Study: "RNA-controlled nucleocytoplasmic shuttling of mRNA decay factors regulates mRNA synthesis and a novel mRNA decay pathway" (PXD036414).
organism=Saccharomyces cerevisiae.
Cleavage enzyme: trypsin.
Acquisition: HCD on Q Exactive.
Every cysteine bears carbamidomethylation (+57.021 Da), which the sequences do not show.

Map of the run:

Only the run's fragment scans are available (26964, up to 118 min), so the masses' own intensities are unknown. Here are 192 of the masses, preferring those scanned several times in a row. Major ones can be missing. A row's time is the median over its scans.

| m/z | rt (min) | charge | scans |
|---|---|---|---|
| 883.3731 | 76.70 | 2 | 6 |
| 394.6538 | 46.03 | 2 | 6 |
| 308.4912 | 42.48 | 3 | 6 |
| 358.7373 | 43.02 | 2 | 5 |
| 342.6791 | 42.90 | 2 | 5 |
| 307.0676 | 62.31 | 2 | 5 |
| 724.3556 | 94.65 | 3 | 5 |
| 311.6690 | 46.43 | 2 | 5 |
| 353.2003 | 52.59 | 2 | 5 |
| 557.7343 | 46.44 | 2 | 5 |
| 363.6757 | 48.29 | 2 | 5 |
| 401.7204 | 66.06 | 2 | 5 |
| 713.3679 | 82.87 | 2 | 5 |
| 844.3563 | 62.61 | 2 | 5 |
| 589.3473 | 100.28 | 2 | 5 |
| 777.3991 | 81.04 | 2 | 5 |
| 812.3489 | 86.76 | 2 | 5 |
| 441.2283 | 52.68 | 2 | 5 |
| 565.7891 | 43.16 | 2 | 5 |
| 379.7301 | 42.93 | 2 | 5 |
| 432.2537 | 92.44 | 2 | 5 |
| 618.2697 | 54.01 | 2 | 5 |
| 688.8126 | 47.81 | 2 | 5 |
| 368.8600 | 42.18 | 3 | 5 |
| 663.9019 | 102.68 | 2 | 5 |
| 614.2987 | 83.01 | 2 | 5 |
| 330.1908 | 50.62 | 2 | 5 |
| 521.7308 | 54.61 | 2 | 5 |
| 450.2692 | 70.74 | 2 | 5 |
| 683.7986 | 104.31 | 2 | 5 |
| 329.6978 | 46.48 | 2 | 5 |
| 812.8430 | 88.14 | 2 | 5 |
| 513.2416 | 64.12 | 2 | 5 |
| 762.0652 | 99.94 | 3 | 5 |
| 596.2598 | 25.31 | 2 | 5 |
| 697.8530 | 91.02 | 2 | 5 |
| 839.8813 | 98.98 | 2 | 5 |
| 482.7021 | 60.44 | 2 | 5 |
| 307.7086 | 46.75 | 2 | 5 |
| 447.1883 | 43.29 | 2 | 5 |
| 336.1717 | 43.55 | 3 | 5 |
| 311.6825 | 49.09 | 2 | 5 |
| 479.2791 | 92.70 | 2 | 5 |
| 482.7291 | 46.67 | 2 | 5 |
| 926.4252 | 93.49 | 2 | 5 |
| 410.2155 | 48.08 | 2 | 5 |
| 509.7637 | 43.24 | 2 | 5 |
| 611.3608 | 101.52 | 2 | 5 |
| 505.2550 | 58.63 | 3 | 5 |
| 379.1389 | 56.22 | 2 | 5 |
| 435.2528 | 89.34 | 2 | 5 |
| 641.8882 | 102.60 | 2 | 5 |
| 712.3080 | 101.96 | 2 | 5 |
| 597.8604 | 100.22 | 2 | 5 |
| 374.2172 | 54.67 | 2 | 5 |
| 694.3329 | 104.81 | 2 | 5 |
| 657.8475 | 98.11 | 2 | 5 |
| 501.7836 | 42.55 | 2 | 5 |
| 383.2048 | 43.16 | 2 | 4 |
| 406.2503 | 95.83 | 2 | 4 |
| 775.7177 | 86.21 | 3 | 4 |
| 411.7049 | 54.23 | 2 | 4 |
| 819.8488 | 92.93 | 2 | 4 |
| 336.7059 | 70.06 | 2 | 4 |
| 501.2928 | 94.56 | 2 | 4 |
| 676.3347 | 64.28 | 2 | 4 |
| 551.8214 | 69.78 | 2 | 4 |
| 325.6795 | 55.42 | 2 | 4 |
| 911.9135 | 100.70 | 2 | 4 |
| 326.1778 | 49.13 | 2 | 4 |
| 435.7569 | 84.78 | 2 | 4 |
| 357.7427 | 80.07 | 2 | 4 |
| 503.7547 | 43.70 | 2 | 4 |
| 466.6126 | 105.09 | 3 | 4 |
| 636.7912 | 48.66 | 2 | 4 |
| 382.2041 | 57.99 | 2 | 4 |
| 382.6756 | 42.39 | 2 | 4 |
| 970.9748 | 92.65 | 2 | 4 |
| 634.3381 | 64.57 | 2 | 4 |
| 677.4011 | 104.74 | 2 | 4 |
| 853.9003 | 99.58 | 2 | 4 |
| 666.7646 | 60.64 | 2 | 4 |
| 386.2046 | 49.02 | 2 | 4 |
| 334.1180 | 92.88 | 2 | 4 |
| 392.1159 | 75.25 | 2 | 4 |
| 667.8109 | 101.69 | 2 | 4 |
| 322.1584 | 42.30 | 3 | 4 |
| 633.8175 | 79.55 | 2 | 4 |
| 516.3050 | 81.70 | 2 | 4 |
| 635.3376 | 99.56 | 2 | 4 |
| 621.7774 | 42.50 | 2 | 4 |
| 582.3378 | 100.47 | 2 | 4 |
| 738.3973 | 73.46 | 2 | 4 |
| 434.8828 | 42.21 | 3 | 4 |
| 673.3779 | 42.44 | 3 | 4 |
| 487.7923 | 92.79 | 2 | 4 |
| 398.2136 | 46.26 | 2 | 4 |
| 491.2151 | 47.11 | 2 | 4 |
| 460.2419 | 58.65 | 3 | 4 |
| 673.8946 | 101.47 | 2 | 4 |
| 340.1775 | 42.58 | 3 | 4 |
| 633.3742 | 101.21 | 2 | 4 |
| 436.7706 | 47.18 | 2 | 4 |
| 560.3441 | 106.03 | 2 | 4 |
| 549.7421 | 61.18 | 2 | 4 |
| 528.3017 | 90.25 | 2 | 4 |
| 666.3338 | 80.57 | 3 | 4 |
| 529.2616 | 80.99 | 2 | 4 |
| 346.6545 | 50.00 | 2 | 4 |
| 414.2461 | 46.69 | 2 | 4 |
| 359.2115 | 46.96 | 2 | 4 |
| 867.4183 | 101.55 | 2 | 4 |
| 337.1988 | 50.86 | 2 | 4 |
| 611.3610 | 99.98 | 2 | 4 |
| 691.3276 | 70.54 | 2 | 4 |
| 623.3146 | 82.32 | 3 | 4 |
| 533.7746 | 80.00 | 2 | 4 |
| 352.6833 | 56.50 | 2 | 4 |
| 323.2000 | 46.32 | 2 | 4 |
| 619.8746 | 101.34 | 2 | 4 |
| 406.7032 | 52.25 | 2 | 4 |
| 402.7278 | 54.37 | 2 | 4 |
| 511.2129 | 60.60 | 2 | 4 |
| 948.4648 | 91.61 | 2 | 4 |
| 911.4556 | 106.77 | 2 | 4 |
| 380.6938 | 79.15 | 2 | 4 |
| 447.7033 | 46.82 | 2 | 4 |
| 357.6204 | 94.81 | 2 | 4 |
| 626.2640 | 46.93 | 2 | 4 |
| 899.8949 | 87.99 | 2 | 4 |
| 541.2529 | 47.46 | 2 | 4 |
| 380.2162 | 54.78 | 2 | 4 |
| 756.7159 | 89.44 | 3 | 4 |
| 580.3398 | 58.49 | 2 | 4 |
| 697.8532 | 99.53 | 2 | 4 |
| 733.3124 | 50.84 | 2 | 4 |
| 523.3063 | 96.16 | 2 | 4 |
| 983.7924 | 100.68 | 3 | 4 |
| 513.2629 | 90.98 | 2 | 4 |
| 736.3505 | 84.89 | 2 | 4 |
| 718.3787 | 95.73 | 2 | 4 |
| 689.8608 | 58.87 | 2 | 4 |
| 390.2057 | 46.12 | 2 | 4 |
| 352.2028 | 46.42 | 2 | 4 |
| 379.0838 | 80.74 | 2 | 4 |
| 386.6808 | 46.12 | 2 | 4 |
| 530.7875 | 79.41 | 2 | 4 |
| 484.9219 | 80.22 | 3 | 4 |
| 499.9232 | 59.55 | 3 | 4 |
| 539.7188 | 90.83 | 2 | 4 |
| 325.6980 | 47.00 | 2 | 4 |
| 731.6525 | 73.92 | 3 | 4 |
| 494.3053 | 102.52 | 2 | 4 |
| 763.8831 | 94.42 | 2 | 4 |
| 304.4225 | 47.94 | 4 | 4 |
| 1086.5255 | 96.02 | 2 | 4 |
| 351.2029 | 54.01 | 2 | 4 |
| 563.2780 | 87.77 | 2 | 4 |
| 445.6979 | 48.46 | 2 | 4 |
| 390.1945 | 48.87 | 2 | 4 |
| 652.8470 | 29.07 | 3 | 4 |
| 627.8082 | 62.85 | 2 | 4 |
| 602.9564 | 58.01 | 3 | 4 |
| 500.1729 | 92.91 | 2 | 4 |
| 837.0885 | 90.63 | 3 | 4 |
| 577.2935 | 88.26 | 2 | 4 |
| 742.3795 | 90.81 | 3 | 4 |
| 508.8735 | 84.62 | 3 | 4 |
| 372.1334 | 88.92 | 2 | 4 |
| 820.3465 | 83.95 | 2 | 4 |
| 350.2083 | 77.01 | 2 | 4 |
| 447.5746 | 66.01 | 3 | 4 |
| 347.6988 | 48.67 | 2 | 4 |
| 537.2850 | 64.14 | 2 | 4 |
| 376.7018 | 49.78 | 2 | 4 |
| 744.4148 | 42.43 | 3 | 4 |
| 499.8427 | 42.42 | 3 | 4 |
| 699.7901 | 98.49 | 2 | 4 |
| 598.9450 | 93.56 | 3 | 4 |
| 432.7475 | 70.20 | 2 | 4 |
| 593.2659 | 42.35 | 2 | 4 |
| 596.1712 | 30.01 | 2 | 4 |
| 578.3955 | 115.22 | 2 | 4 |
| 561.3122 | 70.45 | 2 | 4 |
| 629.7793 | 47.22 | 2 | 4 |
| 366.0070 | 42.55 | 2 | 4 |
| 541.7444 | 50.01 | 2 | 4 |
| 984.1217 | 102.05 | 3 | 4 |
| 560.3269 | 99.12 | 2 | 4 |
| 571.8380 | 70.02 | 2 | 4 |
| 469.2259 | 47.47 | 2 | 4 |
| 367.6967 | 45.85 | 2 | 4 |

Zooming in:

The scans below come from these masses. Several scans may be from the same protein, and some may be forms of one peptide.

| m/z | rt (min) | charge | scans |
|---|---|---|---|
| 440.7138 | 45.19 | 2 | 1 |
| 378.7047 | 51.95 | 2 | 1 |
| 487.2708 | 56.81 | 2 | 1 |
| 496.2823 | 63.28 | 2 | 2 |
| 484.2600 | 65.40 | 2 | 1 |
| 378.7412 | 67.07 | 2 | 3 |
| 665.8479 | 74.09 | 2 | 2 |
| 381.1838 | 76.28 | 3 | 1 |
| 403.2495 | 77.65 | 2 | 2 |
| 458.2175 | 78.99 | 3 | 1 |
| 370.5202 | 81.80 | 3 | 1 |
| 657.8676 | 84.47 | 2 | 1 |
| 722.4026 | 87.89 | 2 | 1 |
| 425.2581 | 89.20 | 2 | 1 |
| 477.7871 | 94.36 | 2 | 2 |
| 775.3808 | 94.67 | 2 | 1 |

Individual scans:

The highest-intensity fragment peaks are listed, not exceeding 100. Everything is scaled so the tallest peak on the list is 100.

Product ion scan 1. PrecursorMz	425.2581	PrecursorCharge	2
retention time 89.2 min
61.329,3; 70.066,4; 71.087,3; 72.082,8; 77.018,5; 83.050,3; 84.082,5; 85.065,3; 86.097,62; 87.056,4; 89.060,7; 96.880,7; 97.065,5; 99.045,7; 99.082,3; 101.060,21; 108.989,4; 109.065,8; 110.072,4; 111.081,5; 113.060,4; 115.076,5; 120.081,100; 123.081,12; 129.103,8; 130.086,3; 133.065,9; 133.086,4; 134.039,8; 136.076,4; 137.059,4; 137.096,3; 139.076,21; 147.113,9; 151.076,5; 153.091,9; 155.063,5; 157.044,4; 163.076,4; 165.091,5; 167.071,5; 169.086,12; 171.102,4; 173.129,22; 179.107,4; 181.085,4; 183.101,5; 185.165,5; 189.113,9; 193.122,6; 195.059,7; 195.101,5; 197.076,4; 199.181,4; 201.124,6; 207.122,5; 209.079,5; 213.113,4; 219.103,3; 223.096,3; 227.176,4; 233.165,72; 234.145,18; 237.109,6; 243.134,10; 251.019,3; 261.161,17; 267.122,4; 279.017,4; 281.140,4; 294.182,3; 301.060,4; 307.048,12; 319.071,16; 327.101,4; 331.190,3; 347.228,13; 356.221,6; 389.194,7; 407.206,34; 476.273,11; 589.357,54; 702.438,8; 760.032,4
Matched peaks:
| m/z | ion |
|---|---|
| 120.081 | immonium F |
| 233.165 | a2+ |
| 86.097 | immonium L/I |
| 589.357 | y5+ |
| 173.129 | IS-CO internal |
| 234.145 | y2+ |
| 261.161 | b2+ |
| 347.228 | y3+ |
| 476.273 | y4+ |
| 243.134 | LE internal |
| 147.113 | y1+ |
| 129.103 | y1-H2O+ |
| 702.438 | y6+ |
| 201.124 | IS internal |
| 356.221 | LLE internal |
| 84.082 | immonium K-NH3 |
| 227.176 | LL internal |
| 199.181 | LL-CO internal |
| 130.086 | y1-NH3+ |
Best hit: FLLEISK (99%)
From: Post-transcriptional regulator MKT1 (MKT1, P40850)

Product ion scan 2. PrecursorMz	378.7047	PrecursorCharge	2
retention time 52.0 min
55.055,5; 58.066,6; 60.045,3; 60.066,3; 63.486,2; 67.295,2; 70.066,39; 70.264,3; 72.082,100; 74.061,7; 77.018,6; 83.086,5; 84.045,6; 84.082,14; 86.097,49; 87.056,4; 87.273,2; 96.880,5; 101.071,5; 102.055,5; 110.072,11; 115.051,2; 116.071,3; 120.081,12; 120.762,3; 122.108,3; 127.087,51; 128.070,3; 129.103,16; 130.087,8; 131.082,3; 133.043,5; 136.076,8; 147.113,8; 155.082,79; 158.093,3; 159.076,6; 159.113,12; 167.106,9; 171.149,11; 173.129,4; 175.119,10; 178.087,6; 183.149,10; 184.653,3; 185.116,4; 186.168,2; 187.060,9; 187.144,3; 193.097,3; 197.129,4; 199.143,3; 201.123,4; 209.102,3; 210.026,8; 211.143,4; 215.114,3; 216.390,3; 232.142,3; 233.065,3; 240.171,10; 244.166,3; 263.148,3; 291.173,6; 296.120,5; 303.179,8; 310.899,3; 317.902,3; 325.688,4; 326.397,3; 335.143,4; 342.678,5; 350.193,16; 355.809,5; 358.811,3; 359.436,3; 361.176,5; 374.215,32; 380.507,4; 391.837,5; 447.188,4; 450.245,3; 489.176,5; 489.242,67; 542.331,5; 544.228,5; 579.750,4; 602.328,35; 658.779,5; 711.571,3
Matched peaks:
| m/z | ion |
|---|---|
| 155.082 | b2+ |
| 489.242 | y5+ |
| 127.087 | a2+ |
| 86.097 | immonium L/I |
| 70.066 | immonium P |
| 602.328 | y6+ |
| 374.215 | y4+ |
| 350.193 | y7++ |
| 183.149 | PI-CO internal |
| 175.119 | y1+ |
| 240.171 | a3+ |
| 303.179 | y3+ |
| 211.143 | PI internal |
| 232.142 | y2+ |
| 158.093 | y1-NH3+ |
| 215.114 | y2-NH3+ |
Best hit: GPIDAAGR (99%)
From: ATP synthase subunit alpha, mitochondrial (ATP1, P07251)

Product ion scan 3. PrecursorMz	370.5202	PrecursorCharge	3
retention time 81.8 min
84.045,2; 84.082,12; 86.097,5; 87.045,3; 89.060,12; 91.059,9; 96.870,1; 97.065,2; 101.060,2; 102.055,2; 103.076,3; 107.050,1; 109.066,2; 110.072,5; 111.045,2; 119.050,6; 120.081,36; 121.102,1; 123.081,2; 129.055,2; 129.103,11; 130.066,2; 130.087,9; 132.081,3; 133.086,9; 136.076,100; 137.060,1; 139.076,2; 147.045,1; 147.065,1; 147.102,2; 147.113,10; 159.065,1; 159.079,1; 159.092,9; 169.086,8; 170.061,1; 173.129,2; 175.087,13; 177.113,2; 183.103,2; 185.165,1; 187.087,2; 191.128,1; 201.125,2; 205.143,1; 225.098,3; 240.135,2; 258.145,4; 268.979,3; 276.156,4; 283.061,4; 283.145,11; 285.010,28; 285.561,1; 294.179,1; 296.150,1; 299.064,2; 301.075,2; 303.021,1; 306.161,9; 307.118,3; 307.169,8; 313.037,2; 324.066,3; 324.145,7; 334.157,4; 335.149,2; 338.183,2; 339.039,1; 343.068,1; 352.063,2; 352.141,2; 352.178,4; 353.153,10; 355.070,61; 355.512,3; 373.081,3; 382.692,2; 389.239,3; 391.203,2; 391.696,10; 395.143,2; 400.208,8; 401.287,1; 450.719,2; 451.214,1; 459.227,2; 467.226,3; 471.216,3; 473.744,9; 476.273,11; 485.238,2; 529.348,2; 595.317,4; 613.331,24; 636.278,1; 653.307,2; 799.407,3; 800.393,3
Matched peaks:
| m/z | ion |
|---|---|
| 136.076 | immonium Y |
| 120.081 | immonium F |
| 613.331 | y5+ |
| 84.082 | immonium K-NH3 |
| 283.145 | a2+ |
| 129.103 | y1-H2O+ |
| 476.273 | y4+ |
| 147.113 | y1+ |
| 391.696 | y6-NH3++ |
| 159.092 | immonium W |
| 473.744 | y7++ |
| 130.087 | y1-NH3+ |
| 306.161 | FW-CO internal |
| 307.169 | y5++ |
| 400.208 | y6++ |
| 324.145 | WH internal |
| 110.072 | immonium H |
| 86.097 | immonium L/I |
| 595.317 | y5-H2O+ |
| 258.145 | y2-H2O+ |
| 276.156 | y2+ |
| 334.157 | FW internal |
| 471.216 | FWH internal |
| 467.226 | HSLE internal |
| 389.239 | y3+ |
| 225.098 | HS internal |
| 799.407 | y6+ |
| 391.203 | y6-H2O++ |
| 201.125 | SL internal |
| 102.055 | immonium E |
| 338.183 | HSL internal |
| 173.129 | SL-CO internal |
| 84.045 | immonium E-H2O |
| 296.150 | WH-CO internal |
Best hit: YFWHSLEK (99%)
From: Cell division control protein 73 (CDC73, Q06697)

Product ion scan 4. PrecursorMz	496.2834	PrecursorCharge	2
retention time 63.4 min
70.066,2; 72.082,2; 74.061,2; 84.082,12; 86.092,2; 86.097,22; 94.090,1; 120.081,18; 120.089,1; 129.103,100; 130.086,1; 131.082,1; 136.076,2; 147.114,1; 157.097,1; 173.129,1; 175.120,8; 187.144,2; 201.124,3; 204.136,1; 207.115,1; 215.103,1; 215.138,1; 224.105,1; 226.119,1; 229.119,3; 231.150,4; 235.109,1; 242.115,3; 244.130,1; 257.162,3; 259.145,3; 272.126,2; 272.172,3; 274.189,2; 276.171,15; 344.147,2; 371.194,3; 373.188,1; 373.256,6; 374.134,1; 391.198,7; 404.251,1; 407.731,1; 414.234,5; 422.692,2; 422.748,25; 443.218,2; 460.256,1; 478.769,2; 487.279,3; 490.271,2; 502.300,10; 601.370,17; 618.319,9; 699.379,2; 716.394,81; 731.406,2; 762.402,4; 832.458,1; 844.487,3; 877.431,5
Matched peaks:
| m/z | ion |
|---|---|
| 716.394 | y6+ |
| 422.748 | y7++ |
| 120.081 | immonium F |
| 601.370 | y5+ |
| 276.171 | b2+ |
| 84.082 | immonium K-NH3 |
| 502.300 | y4+ |
| 175.120 | y1+ |
| 391.198 | b3+ |
| 373.256 | y3+ |
| 414.234 | y7-NH3++ |
| 201.124 | VE-CO internal |
| 259.145 | b2-NH3+ |
| 844.487 | y7+ |
| 257.162 | y2-NH3+ |
| 487.279 | precursor-H2O++ |
| 229.119 | VE internal |
| 344.147 | DVE internal |
| 72.082 | immonium V |
| 274.189 | y2+ |
| 490.271 | b4+ |
| 443.218 | DVEV internal |
| 373.188 | b3-H2O+ |
| 215.103 | DV internal |
| 244.130 | KD internal |
Best hit: FKDVEVVR (99%)
From: Cell division control protein 73 (CDC73, Q06697)

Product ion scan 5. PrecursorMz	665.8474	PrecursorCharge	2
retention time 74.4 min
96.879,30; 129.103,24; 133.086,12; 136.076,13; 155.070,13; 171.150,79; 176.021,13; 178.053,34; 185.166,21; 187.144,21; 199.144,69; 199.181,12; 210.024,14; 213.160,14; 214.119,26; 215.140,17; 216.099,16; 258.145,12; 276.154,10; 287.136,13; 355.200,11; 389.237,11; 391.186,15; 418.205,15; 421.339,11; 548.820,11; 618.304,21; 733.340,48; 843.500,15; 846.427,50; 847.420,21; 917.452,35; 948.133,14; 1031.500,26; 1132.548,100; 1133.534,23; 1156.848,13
Matched peaks:
| m/z | ion |
|---|---|
| 1132.548 | y10+ |
| 171.150 | a2+ |
| 199.144 | b2+ |
| 846.427 | y7+ |
| 733.340 | y6+ |
| 917.452 | y8+ |
| 1031.500 | y9+ |
| 129.103 | y1-H2O+ |
| 618.304 | y5+ |
| 216.099 | TN internal |
| 391.186 | y3+ |
| 287.136 | TNA internal |
| 258.145 | y2-H2O+ |
| 276.154 | y2+ |
Best hit: VVTNALDNIDEK (99%)
From: Mediator of RNA polymerase II transcription subunit 5 (NUT1, P53114)

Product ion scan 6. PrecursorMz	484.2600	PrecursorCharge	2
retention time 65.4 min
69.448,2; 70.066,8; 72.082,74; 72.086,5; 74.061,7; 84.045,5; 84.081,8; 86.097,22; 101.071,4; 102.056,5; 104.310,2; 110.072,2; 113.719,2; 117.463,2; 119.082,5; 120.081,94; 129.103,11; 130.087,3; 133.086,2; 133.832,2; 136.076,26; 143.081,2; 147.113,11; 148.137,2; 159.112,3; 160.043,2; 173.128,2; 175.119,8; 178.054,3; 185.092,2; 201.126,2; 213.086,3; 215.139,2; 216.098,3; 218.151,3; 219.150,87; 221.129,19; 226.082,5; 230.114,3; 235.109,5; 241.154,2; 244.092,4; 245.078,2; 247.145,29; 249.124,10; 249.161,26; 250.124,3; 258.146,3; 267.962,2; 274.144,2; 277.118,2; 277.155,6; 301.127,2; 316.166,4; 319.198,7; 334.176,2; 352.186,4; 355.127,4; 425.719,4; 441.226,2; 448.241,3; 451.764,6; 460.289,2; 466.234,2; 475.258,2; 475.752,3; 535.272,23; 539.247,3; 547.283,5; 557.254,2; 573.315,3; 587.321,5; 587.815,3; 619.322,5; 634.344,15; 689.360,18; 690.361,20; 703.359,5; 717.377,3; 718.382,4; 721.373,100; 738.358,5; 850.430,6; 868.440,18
Matched peaks:
| m/z | ion |
|---|---|
| 721.373 | y7+ |
| 120.081 | immonium F |
| 219.150 | a2+ |
| 72.082 | immonium V |
| 247.145 | b2+ |
| 535.272 | y5+ |
| 868.440 | y8+ |
| 634.344 | y6+ |
| 147.113 | y1+ |
| 129.103 | y1-H2O+ |
| 84.081 | immonium K-NH3 |
| 319.198 | y3+ |
| 74.061 | immonium T |
| 850.430 | y8-H2O+ |
| 102.056 | immonium E |
| 235.109 | FS internal |
| 703.359 | y7-H2O+ |
| 84.045 | immonium E-H2O |
| 352.186 | y7-H2O++ |
| 316.166 | b3-H2O+ |
| 425.719 | y8-H2O++ |
| 448.241 | y4+ |
| 218.151 | y2+ |
| 130.087 | y1-NH3+ |
| 201.126 | y2-NH3+ |
| 475.258 | precursor-H2O++ |
| 334.176 | b3+ |
Best hit: VFSVSETAK (99%)
From: DNA-directed RNA polymerase I subunit RPA34 (RPA34, P47006)

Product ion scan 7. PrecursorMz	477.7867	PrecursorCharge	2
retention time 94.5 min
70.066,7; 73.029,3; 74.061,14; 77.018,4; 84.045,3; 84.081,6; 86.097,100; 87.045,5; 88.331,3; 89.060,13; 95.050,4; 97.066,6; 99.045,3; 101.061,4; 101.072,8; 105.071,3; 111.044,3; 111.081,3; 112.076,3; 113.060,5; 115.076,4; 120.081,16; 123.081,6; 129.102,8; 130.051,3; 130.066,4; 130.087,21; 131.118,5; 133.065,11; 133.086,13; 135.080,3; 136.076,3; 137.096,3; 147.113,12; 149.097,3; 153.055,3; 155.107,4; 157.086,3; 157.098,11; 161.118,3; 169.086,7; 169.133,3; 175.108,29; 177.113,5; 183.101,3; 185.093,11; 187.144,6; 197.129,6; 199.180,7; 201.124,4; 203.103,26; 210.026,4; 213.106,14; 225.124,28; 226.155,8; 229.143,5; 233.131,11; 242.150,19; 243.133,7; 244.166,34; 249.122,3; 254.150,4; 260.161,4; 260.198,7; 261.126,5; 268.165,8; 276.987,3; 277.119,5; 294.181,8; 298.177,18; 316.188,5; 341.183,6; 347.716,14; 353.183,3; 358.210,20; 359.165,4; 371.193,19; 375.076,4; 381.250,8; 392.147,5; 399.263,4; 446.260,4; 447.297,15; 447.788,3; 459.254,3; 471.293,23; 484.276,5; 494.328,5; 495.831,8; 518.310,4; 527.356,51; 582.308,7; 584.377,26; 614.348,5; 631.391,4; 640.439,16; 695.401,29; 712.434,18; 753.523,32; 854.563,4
Matched peaks:
| m/z | ion |
|---|---|
| 86.097 | immonium L/I |
| 244.166 | y2+ |
| 225.124 | b2-H2O+ |
| 584.377 | y5+ |
| 471.293 | y4+ |
| 130.087 | y1-NH3+ |
| 358.210 | y3+ |
| 371.193 | b3+ |
| 712.434 | y6+ |
| 147.113 | y1+ |
| 129.102 | y1-H2O+ |
| 101.072 | immonium Q |
| 226.155 | y2-H2O+ |
| 70.066 | immonium P |
| 243.133 | b2+ |
| 341.183 | y3-NH3+ |
| 84.081 | immonium K-NH3 |
| 484.276 | b4+ |
| 84.045 | immonium Q-NH3 |
| 353.183 | b3-H2O+ |
| 130.051 | b1+ |
Best hit: (+42.01)-SLQLLNPK (99%)
From: T-complex protein 1 subunit zeta (CCT6, P39079)

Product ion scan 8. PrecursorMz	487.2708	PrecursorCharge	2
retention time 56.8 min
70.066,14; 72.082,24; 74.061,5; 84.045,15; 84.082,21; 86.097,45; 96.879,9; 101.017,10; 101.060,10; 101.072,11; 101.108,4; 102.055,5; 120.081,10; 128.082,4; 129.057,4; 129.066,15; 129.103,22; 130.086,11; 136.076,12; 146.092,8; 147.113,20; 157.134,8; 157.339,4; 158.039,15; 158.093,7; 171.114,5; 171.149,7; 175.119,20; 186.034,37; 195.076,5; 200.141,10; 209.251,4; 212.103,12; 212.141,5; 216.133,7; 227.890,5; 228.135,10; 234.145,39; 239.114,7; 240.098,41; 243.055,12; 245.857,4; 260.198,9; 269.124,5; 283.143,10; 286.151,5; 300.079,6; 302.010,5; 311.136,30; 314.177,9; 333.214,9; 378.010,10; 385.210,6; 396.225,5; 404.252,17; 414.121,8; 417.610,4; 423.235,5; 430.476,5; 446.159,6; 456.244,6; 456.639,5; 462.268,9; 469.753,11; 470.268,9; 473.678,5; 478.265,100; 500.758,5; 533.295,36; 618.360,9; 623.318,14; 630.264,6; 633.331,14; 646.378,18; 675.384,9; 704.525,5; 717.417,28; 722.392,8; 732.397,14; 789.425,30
Matched peaks:
| m/z | ion |
|---|---|
| 478.265 | precursor-H2O++ |
| 86.097 | immonium L/I |
| 240.098 | b2-NH3+ |
| 234.145 | y2+ |
| 533.295 | y5+ |
| 311.136 | b3-NH3+ |
| 717.417 | y7+ |
| 72.082 | immonium V |
| 129.103 | y1-H2O+ |
| 84.082 | immonium K-NH3 |
| 147.113 | y1+ |
| 646.378 | y6+ |
| 404.252 | y4+ |
| 84.045 | immonium E-H2O |
| 623.318 | b6-H2O+ |
| 101.072 | a1+ |
| 130.086 | y1-NH3+ |
| 333.214 | y3+ |
| 722.392 | b7-H2O+ |
| 239.114 | b2-H2O+ |
| 216.133 | y2-H2O+ |
| 385.210 | ALEA internal |
| 171.114 | AV internal |
| 102.055 | immonium E |
| 101.108 | immonium K |
Best hit: QQALEAVSK (99%)
From: Fimbrin (SAC6, P32599)

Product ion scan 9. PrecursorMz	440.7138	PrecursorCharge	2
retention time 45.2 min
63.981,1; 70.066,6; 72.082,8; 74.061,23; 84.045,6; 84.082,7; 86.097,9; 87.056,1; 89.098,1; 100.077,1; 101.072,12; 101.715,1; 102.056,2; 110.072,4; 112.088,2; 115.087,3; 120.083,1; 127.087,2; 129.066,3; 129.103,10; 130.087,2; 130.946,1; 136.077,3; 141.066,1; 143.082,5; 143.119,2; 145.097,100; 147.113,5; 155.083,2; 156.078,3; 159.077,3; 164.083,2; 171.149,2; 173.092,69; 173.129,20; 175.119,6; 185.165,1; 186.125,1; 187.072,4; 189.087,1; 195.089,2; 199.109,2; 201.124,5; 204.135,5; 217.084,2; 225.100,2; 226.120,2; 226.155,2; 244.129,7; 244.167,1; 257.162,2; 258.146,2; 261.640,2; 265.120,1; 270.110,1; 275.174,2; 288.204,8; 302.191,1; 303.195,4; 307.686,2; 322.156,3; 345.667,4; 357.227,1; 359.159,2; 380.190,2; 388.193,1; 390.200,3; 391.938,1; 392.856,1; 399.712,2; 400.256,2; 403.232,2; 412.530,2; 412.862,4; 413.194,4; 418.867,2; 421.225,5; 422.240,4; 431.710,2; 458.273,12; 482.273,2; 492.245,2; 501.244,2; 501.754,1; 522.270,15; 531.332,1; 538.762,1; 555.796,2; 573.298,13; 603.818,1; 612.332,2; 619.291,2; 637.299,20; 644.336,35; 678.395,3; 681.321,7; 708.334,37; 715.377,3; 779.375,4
Matched peaks:
| m/z | ion |
|---|---|
| 145.097 | a2+ |
| 173.092 | b2+ |
| 708.334 | y6+ |
| 644.336 | y6-CH4SO+ |
| 74.061 | a1+ |
| 637.299 | y5+ |
| 173.129 | TV-CO internal |
| 522.270 | y4+ |
| 573.298 | y5-CH4SO+ |
| 458.273 | y4-CH4SO+ |
| 72.082 | immonium V |
| 244.129 | b3+ |
| 175.119 | y1+ |
| 201.124 | TV internal |
| 143.082 | AA internal |
| 421.225 | y3+ |
| 779.375 | y7+ |
| 187.072 | AD internal |
| 345.667 | y6-H2O++ |
| 715.377 | y7-CH4SO+ |
| 115.087 | AA-CO internal |
| 322.156 | y2+ |
| 159.077 | AD-CO internal |
| 226.120 | b3-H2O+ |
| 431.710 | precursor-H2O++ |
| 112.088 | immonium R-NH3 |
| 359.159 | b4+ |
| 217.084 | DT internal |
| 155.083 | b2-H2O+ |
| 619.291 | y5-H2O+ |
| 261.640 | y4++ |
| 357.227 | y3-CH4SO+ |
| 189.087 | DT-CO internal |
Best hit: TAADTVM(+15.99)R (99%)
From: Asparagine synthetase [glutamine-hydrolyzing] 2 (ASN2, P49090)

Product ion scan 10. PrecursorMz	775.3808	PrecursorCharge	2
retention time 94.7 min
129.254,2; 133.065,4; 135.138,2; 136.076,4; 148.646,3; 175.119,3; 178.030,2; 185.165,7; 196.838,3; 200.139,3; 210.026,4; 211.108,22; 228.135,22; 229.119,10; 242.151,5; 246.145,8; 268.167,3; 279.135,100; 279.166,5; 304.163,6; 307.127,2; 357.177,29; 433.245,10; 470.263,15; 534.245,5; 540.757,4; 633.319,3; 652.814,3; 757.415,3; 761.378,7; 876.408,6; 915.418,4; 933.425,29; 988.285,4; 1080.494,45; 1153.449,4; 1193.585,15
Matched peaks:
| m/z | ion |
|---|---|
| 1080.494 | y9+ |
| 933.425 | y8+ |
| 357.177 | b3+ |
| 211.108 | b2-H2O+ |
| 228.135 | VQ internal |
| 470.263 | b4+ |
| 1193.585 | y10+ |
| 229.119 | b2+ |
| 761.378 | y6+ |
| 304.163 | y2+ |
| 876.408 | y7+ |
| 242.151 | QI internal |
| 534.245 | y4+ |
| 540.757 | y9++ |
| 915.418 | y8-H2O+ |
| 175.119 | y1+ |
| 200.139 | VQ-CO internal |
| 633.319 | y5+ |
| 652.814 | y11-NH3++ |
Best hit: (+42.01)-SVQIFGDQVTEER (99%)
From: T-complex protein 1 subunit beta (CCT2, P39076)

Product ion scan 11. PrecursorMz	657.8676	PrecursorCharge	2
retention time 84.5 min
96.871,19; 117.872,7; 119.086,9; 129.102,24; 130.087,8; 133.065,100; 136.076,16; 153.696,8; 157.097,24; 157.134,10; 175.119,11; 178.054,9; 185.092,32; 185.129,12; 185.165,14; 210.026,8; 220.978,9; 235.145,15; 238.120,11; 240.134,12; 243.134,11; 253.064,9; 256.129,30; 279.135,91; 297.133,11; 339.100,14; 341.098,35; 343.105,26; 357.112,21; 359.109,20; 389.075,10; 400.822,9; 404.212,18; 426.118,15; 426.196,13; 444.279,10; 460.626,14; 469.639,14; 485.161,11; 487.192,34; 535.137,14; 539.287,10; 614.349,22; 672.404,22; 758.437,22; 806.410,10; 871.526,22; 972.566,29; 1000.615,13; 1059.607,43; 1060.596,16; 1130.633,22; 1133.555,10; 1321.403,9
Matched peaks:
| m/z | ion |
|---|---|
| 1059.607 | y10+ |
| 185.092 | b2+ |
| 256.129 | b3+ |
| 972.566 | y9+ |
| 157.097 | a2+ |
| 129.102 | y1-H2O+ |
| 1130.633 | y11+ |
| 614.349 | y12++ |
| 758.437 | y7+ |
| 871.526 | y8+ |
| 404.212 | y4+ |
| 426.196 | b5-H2O+ |
| 238.120 | b3-H2O+ |
| 539.287 | b6-H2O+ |
| 130.087 | y1-NH3+ |
Best hit: SPASTIQILGAEK (99%)
From: Nucleolar protein 58 (NOP58, Q12499)

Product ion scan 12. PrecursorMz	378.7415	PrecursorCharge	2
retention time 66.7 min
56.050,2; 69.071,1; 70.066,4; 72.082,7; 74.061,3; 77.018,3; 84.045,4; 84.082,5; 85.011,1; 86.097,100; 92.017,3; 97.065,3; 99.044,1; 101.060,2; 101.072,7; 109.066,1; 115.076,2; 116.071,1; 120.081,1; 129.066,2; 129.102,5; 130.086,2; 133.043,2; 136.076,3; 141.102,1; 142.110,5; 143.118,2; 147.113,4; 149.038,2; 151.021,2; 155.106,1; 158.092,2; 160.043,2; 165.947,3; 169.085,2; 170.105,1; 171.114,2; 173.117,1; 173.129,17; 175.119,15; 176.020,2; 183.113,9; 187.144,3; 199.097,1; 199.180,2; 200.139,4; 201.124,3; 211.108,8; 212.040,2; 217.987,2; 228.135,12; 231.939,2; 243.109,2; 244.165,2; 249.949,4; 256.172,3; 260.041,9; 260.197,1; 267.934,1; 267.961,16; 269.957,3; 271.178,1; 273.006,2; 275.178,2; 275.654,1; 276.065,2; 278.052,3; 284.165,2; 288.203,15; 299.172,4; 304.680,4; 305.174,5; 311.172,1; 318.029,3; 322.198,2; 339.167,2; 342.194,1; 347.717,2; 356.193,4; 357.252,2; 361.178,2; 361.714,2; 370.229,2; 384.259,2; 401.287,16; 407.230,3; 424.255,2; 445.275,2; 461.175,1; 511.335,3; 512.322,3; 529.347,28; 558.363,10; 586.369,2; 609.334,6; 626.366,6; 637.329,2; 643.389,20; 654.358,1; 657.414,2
Matched peaks:
| m/z | ion |
|---|---|
| 86.097 | immonium L/I |
| 401.287 | y3+ |
| 288.203 | y2+ |
| 175.119 | y1+ |
| 72.082 | immonium V |
| 299.172 | ANL internal |
| 356.193 | b4+ |
| 339.167 | b4-NH3+ |
| 158.092 | y1-NH3+ |
| 171.114 | b2+ |
| 586.369 | y5+ |
| 370.229 | precursor-NH3++ |
| 143.118 | a2+ |
| 384.259 | y3-NH3+ |
| 271.178 | y2-NH3+ |
Best hit: VAANLLR (95%)
From: DNA replication licensing factor MCM3 (MCM3, P24279)

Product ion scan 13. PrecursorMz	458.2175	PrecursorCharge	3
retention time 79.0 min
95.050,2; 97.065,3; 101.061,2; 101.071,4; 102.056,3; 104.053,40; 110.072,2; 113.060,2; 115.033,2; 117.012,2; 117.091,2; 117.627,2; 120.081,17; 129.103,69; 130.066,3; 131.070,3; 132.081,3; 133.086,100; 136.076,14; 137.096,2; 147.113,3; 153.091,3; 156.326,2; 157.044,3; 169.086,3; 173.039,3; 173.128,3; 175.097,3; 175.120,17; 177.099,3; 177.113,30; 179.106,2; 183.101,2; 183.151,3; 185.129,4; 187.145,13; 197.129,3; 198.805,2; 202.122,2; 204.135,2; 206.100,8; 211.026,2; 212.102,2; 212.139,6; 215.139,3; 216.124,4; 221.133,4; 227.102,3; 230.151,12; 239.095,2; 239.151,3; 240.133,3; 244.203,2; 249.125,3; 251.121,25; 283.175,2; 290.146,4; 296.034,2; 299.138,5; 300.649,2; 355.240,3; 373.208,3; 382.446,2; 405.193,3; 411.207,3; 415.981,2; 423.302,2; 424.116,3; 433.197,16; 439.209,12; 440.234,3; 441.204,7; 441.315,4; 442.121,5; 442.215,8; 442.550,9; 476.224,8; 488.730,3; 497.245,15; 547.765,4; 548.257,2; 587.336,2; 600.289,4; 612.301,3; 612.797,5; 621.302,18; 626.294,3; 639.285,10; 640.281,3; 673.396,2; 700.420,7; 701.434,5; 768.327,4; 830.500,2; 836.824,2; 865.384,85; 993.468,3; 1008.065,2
Matched peaks:
| m/z | ion |
|---|---|
| 865.384 | y6+ |
| 104.053 | immonium M |
| 251.121 | a2+ |
| 621.302 | y9++ |
| 120.081 | immonium F |
| 175.120 | y1+ |
| 433.197 | y6++ |
| 497.245 | y7++ |
| 136.076 | immonium Y |
| 639.285 | y4+ |
| 476.224 | y3+ |
| 612.797 | y9-NH3++ |
| 547.765 | y8++ |
| 768.327 | y5+ |
| 290.146 | y2+ |
| 993.468 | y7+ |
| 488.730 | y7-NH3++ |
| 612.301 | y9-H2O++ |
| 102.056 | immonium E |
Best hit: MFTKPEYWDR (99%)
From: Cell division control protein 73 (CDC73, Q06697)

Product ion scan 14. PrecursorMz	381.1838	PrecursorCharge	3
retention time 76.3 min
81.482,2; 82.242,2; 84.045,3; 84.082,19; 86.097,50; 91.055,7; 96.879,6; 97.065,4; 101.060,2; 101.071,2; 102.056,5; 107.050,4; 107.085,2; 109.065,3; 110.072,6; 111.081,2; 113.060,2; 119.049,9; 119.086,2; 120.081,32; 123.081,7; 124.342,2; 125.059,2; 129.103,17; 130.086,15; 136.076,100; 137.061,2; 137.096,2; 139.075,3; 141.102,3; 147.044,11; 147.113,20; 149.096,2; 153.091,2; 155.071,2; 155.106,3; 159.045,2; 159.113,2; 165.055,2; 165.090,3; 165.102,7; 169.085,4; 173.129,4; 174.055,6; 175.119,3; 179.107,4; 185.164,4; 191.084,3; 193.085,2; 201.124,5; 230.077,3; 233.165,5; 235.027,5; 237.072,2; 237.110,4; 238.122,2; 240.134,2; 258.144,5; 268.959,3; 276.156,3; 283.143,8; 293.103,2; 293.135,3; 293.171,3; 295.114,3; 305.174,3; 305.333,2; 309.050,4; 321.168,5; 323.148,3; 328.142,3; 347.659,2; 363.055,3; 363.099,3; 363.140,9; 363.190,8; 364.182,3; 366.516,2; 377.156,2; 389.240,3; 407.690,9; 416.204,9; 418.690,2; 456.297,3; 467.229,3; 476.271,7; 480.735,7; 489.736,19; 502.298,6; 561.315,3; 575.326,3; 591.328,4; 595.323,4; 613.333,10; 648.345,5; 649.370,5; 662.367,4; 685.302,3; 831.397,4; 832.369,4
Against scan 3, the neutral mass is about 31.99 Da heavier. Shared peaks include that scan's y1+, y2+, y3+, y4+ and y5+. Moved by the same mass, divided by the ion's charge: that scan's y6+ to 831.397, y6++ to 416.204, y7++ to 489.736.
Matched peaks:
| m/z | ion |
|---|---|
| 136.076 | immonium Y |
| 86.097 | immonium L/I |
| 120.081 | immonium F |
| 147.113 | y1+ |
| 489.736 | y7++ |
| 84.082 | immonium K-NH3 |
| 129.103 | y1-H2O+ |
| 130.086 | y1-NH3+ |
| 613.333 | y5+ |
| 407.690 | y6-NH3++ |
| 416.204 | y6++ |
| 283.143 | a2+ |
| 476.271 | y4+ |
| 480.735 | y7-H2O++ |
| 110.072 | immonium H |
| 201.124 | SL internal |
| 258.144 | y2-H2O+ |
| 102.056 | immonium E |
| 831.397 | y6+ |
| 173.129 | SL-CO internal |
| 595.323 | y5-H2O+ |
| 276.156 | y2+ |
| 389.240 | y3+ |
| 84.045 | immonium E-H2O |
| 467.229 | HSLE internal |
| 377.156 | b5++ |
Best hit: YFW(+31.99)HSLEK (90%)
From: Cell division control protein 73 (CDC73, Q06697)

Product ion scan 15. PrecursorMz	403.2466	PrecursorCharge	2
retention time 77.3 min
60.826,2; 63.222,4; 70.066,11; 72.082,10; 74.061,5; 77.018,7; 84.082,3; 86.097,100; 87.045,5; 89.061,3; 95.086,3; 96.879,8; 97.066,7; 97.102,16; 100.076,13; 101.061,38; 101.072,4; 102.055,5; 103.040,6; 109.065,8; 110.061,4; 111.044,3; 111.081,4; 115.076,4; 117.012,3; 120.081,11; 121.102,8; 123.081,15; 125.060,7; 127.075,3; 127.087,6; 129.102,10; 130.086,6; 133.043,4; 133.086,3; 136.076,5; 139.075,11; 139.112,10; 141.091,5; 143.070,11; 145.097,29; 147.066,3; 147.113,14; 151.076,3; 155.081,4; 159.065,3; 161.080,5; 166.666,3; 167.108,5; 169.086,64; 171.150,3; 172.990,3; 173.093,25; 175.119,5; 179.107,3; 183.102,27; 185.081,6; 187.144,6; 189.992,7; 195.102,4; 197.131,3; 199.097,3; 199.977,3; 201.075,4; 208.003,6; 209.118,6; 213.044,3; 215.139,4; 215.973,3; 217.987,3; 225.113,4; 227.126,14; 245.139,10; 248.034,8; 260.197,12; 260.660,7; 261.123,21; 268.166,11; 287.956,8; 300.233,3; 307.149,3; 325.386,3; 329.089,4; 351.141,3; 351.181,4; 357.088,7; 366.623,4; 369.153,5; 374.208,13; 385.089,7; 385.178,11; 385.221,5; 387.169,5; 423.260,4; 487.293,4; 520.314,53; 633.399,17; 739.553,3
Matched peaks:
| m/z | ion |
|---|---|
| 86.097 | immonium L/I |
| 520.314 | y4+ |
| 145.097 | a2+ |
| 173.093 | b2+ |
| 633.399 | y5+ |
| 147.113 | y1+ |
| 374.208 | LPY internal |
| 260.197 | y2+ |
| 70.066 | immonium P |
| 268.166 | b3-H2O+ |
| 129.102 | y1-H2O+ |
| 260.660 | y4++ |
| 130.086 | y1-NH3+ |
| 136.076 | immonium Y |
| 74.061 | immonium T |
| 423.260 | y3+ |
| 155.081 | b2-H2O+ |
| 487.293 | LPYI internal |
| 84.082 | immonium K-NH3 |
Best hit: ATLPYIK (98%)
From: DNA-directed RNA polymerase II subunit RPB2 (RPB2, P08518)

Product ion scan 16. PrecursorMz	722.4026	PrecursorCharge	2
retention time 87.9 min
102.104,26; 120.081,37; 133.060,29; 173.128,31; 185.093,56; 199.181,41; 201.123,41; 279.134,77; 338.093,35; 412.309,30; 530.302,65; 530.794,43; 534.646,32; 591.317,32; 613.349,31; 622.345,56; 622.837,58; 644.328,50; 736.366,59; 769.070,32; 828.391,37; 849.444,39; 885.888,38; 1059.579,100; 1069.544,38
Matched peaks:
| m/z | ion |
|---|---|
| 1059.579 | y10+ |
| 530.302 | y10++ |
| 736.366 | y7+ |
| 622.345 | y12++ |
| 201.123 | b2+ |
| 849.444 | y8+ |
| 173.128 | a2+ |
Best hit: LSPSPILLTSAGCK (90%)
From: Mediator of RNA polymerase II transcription subunit 5 (NUT1, P53114)

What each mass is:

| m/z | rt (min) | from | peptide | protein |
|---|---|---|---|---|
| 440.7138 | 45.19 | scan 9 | TAADTVM(+15.99)R | ASN2 |
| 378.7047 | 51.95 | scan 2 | GPIDAAGR | ATP1 |
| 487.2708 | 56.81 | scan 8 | QQALEAVSK | SAC6 |
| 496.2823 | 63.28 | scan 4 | FKDVEVVR | CDC73 |
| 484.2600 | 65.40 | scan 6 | VFSVSETAK | RPA34 |
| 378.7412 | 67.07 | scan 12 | VAANLLR | MCM3 |
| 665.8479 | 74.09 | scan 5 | VVTNALDNIDEK | NUT1 |
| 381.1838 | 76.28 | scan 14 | YFW(+31.99)HSLEK | CDC73 |
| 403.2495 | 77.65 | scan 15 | ATLPYIK | RPB2 |
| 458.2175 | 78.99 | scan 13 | MFTKPEYWDR | CDC73 |
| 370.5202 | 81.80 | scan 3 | YFWHSLEK | CDC73 |
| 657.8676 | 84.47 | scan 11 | SPASTIQILGAEK | NOP58 |
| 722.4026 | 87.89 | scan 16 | LSPSPILLTSAGCK | NUT1 |
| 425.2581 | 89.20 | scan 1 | FLLEISK | MKT1 |
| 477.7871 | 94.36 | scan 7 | (+42.01)-SLQLLNPK | CCT6 |
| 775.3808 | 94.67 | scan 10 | (+42.01)-SVQIFGDQVTEER | CCT2 |

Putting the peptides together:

- Scans 3, 4, 13 and 14: 3 peptides of Cell division control protein 73 (CDC73, Q06697). These scans cover residues 301-310 and 370-385 of its 393 residues.
- Scans 5 and 16: 2 peptides of Mediator of RNA polymerase II transcription subunit 5 (NUT1, P53114). These scans cover residues 195-208 and 395-406 of its 1132 residues.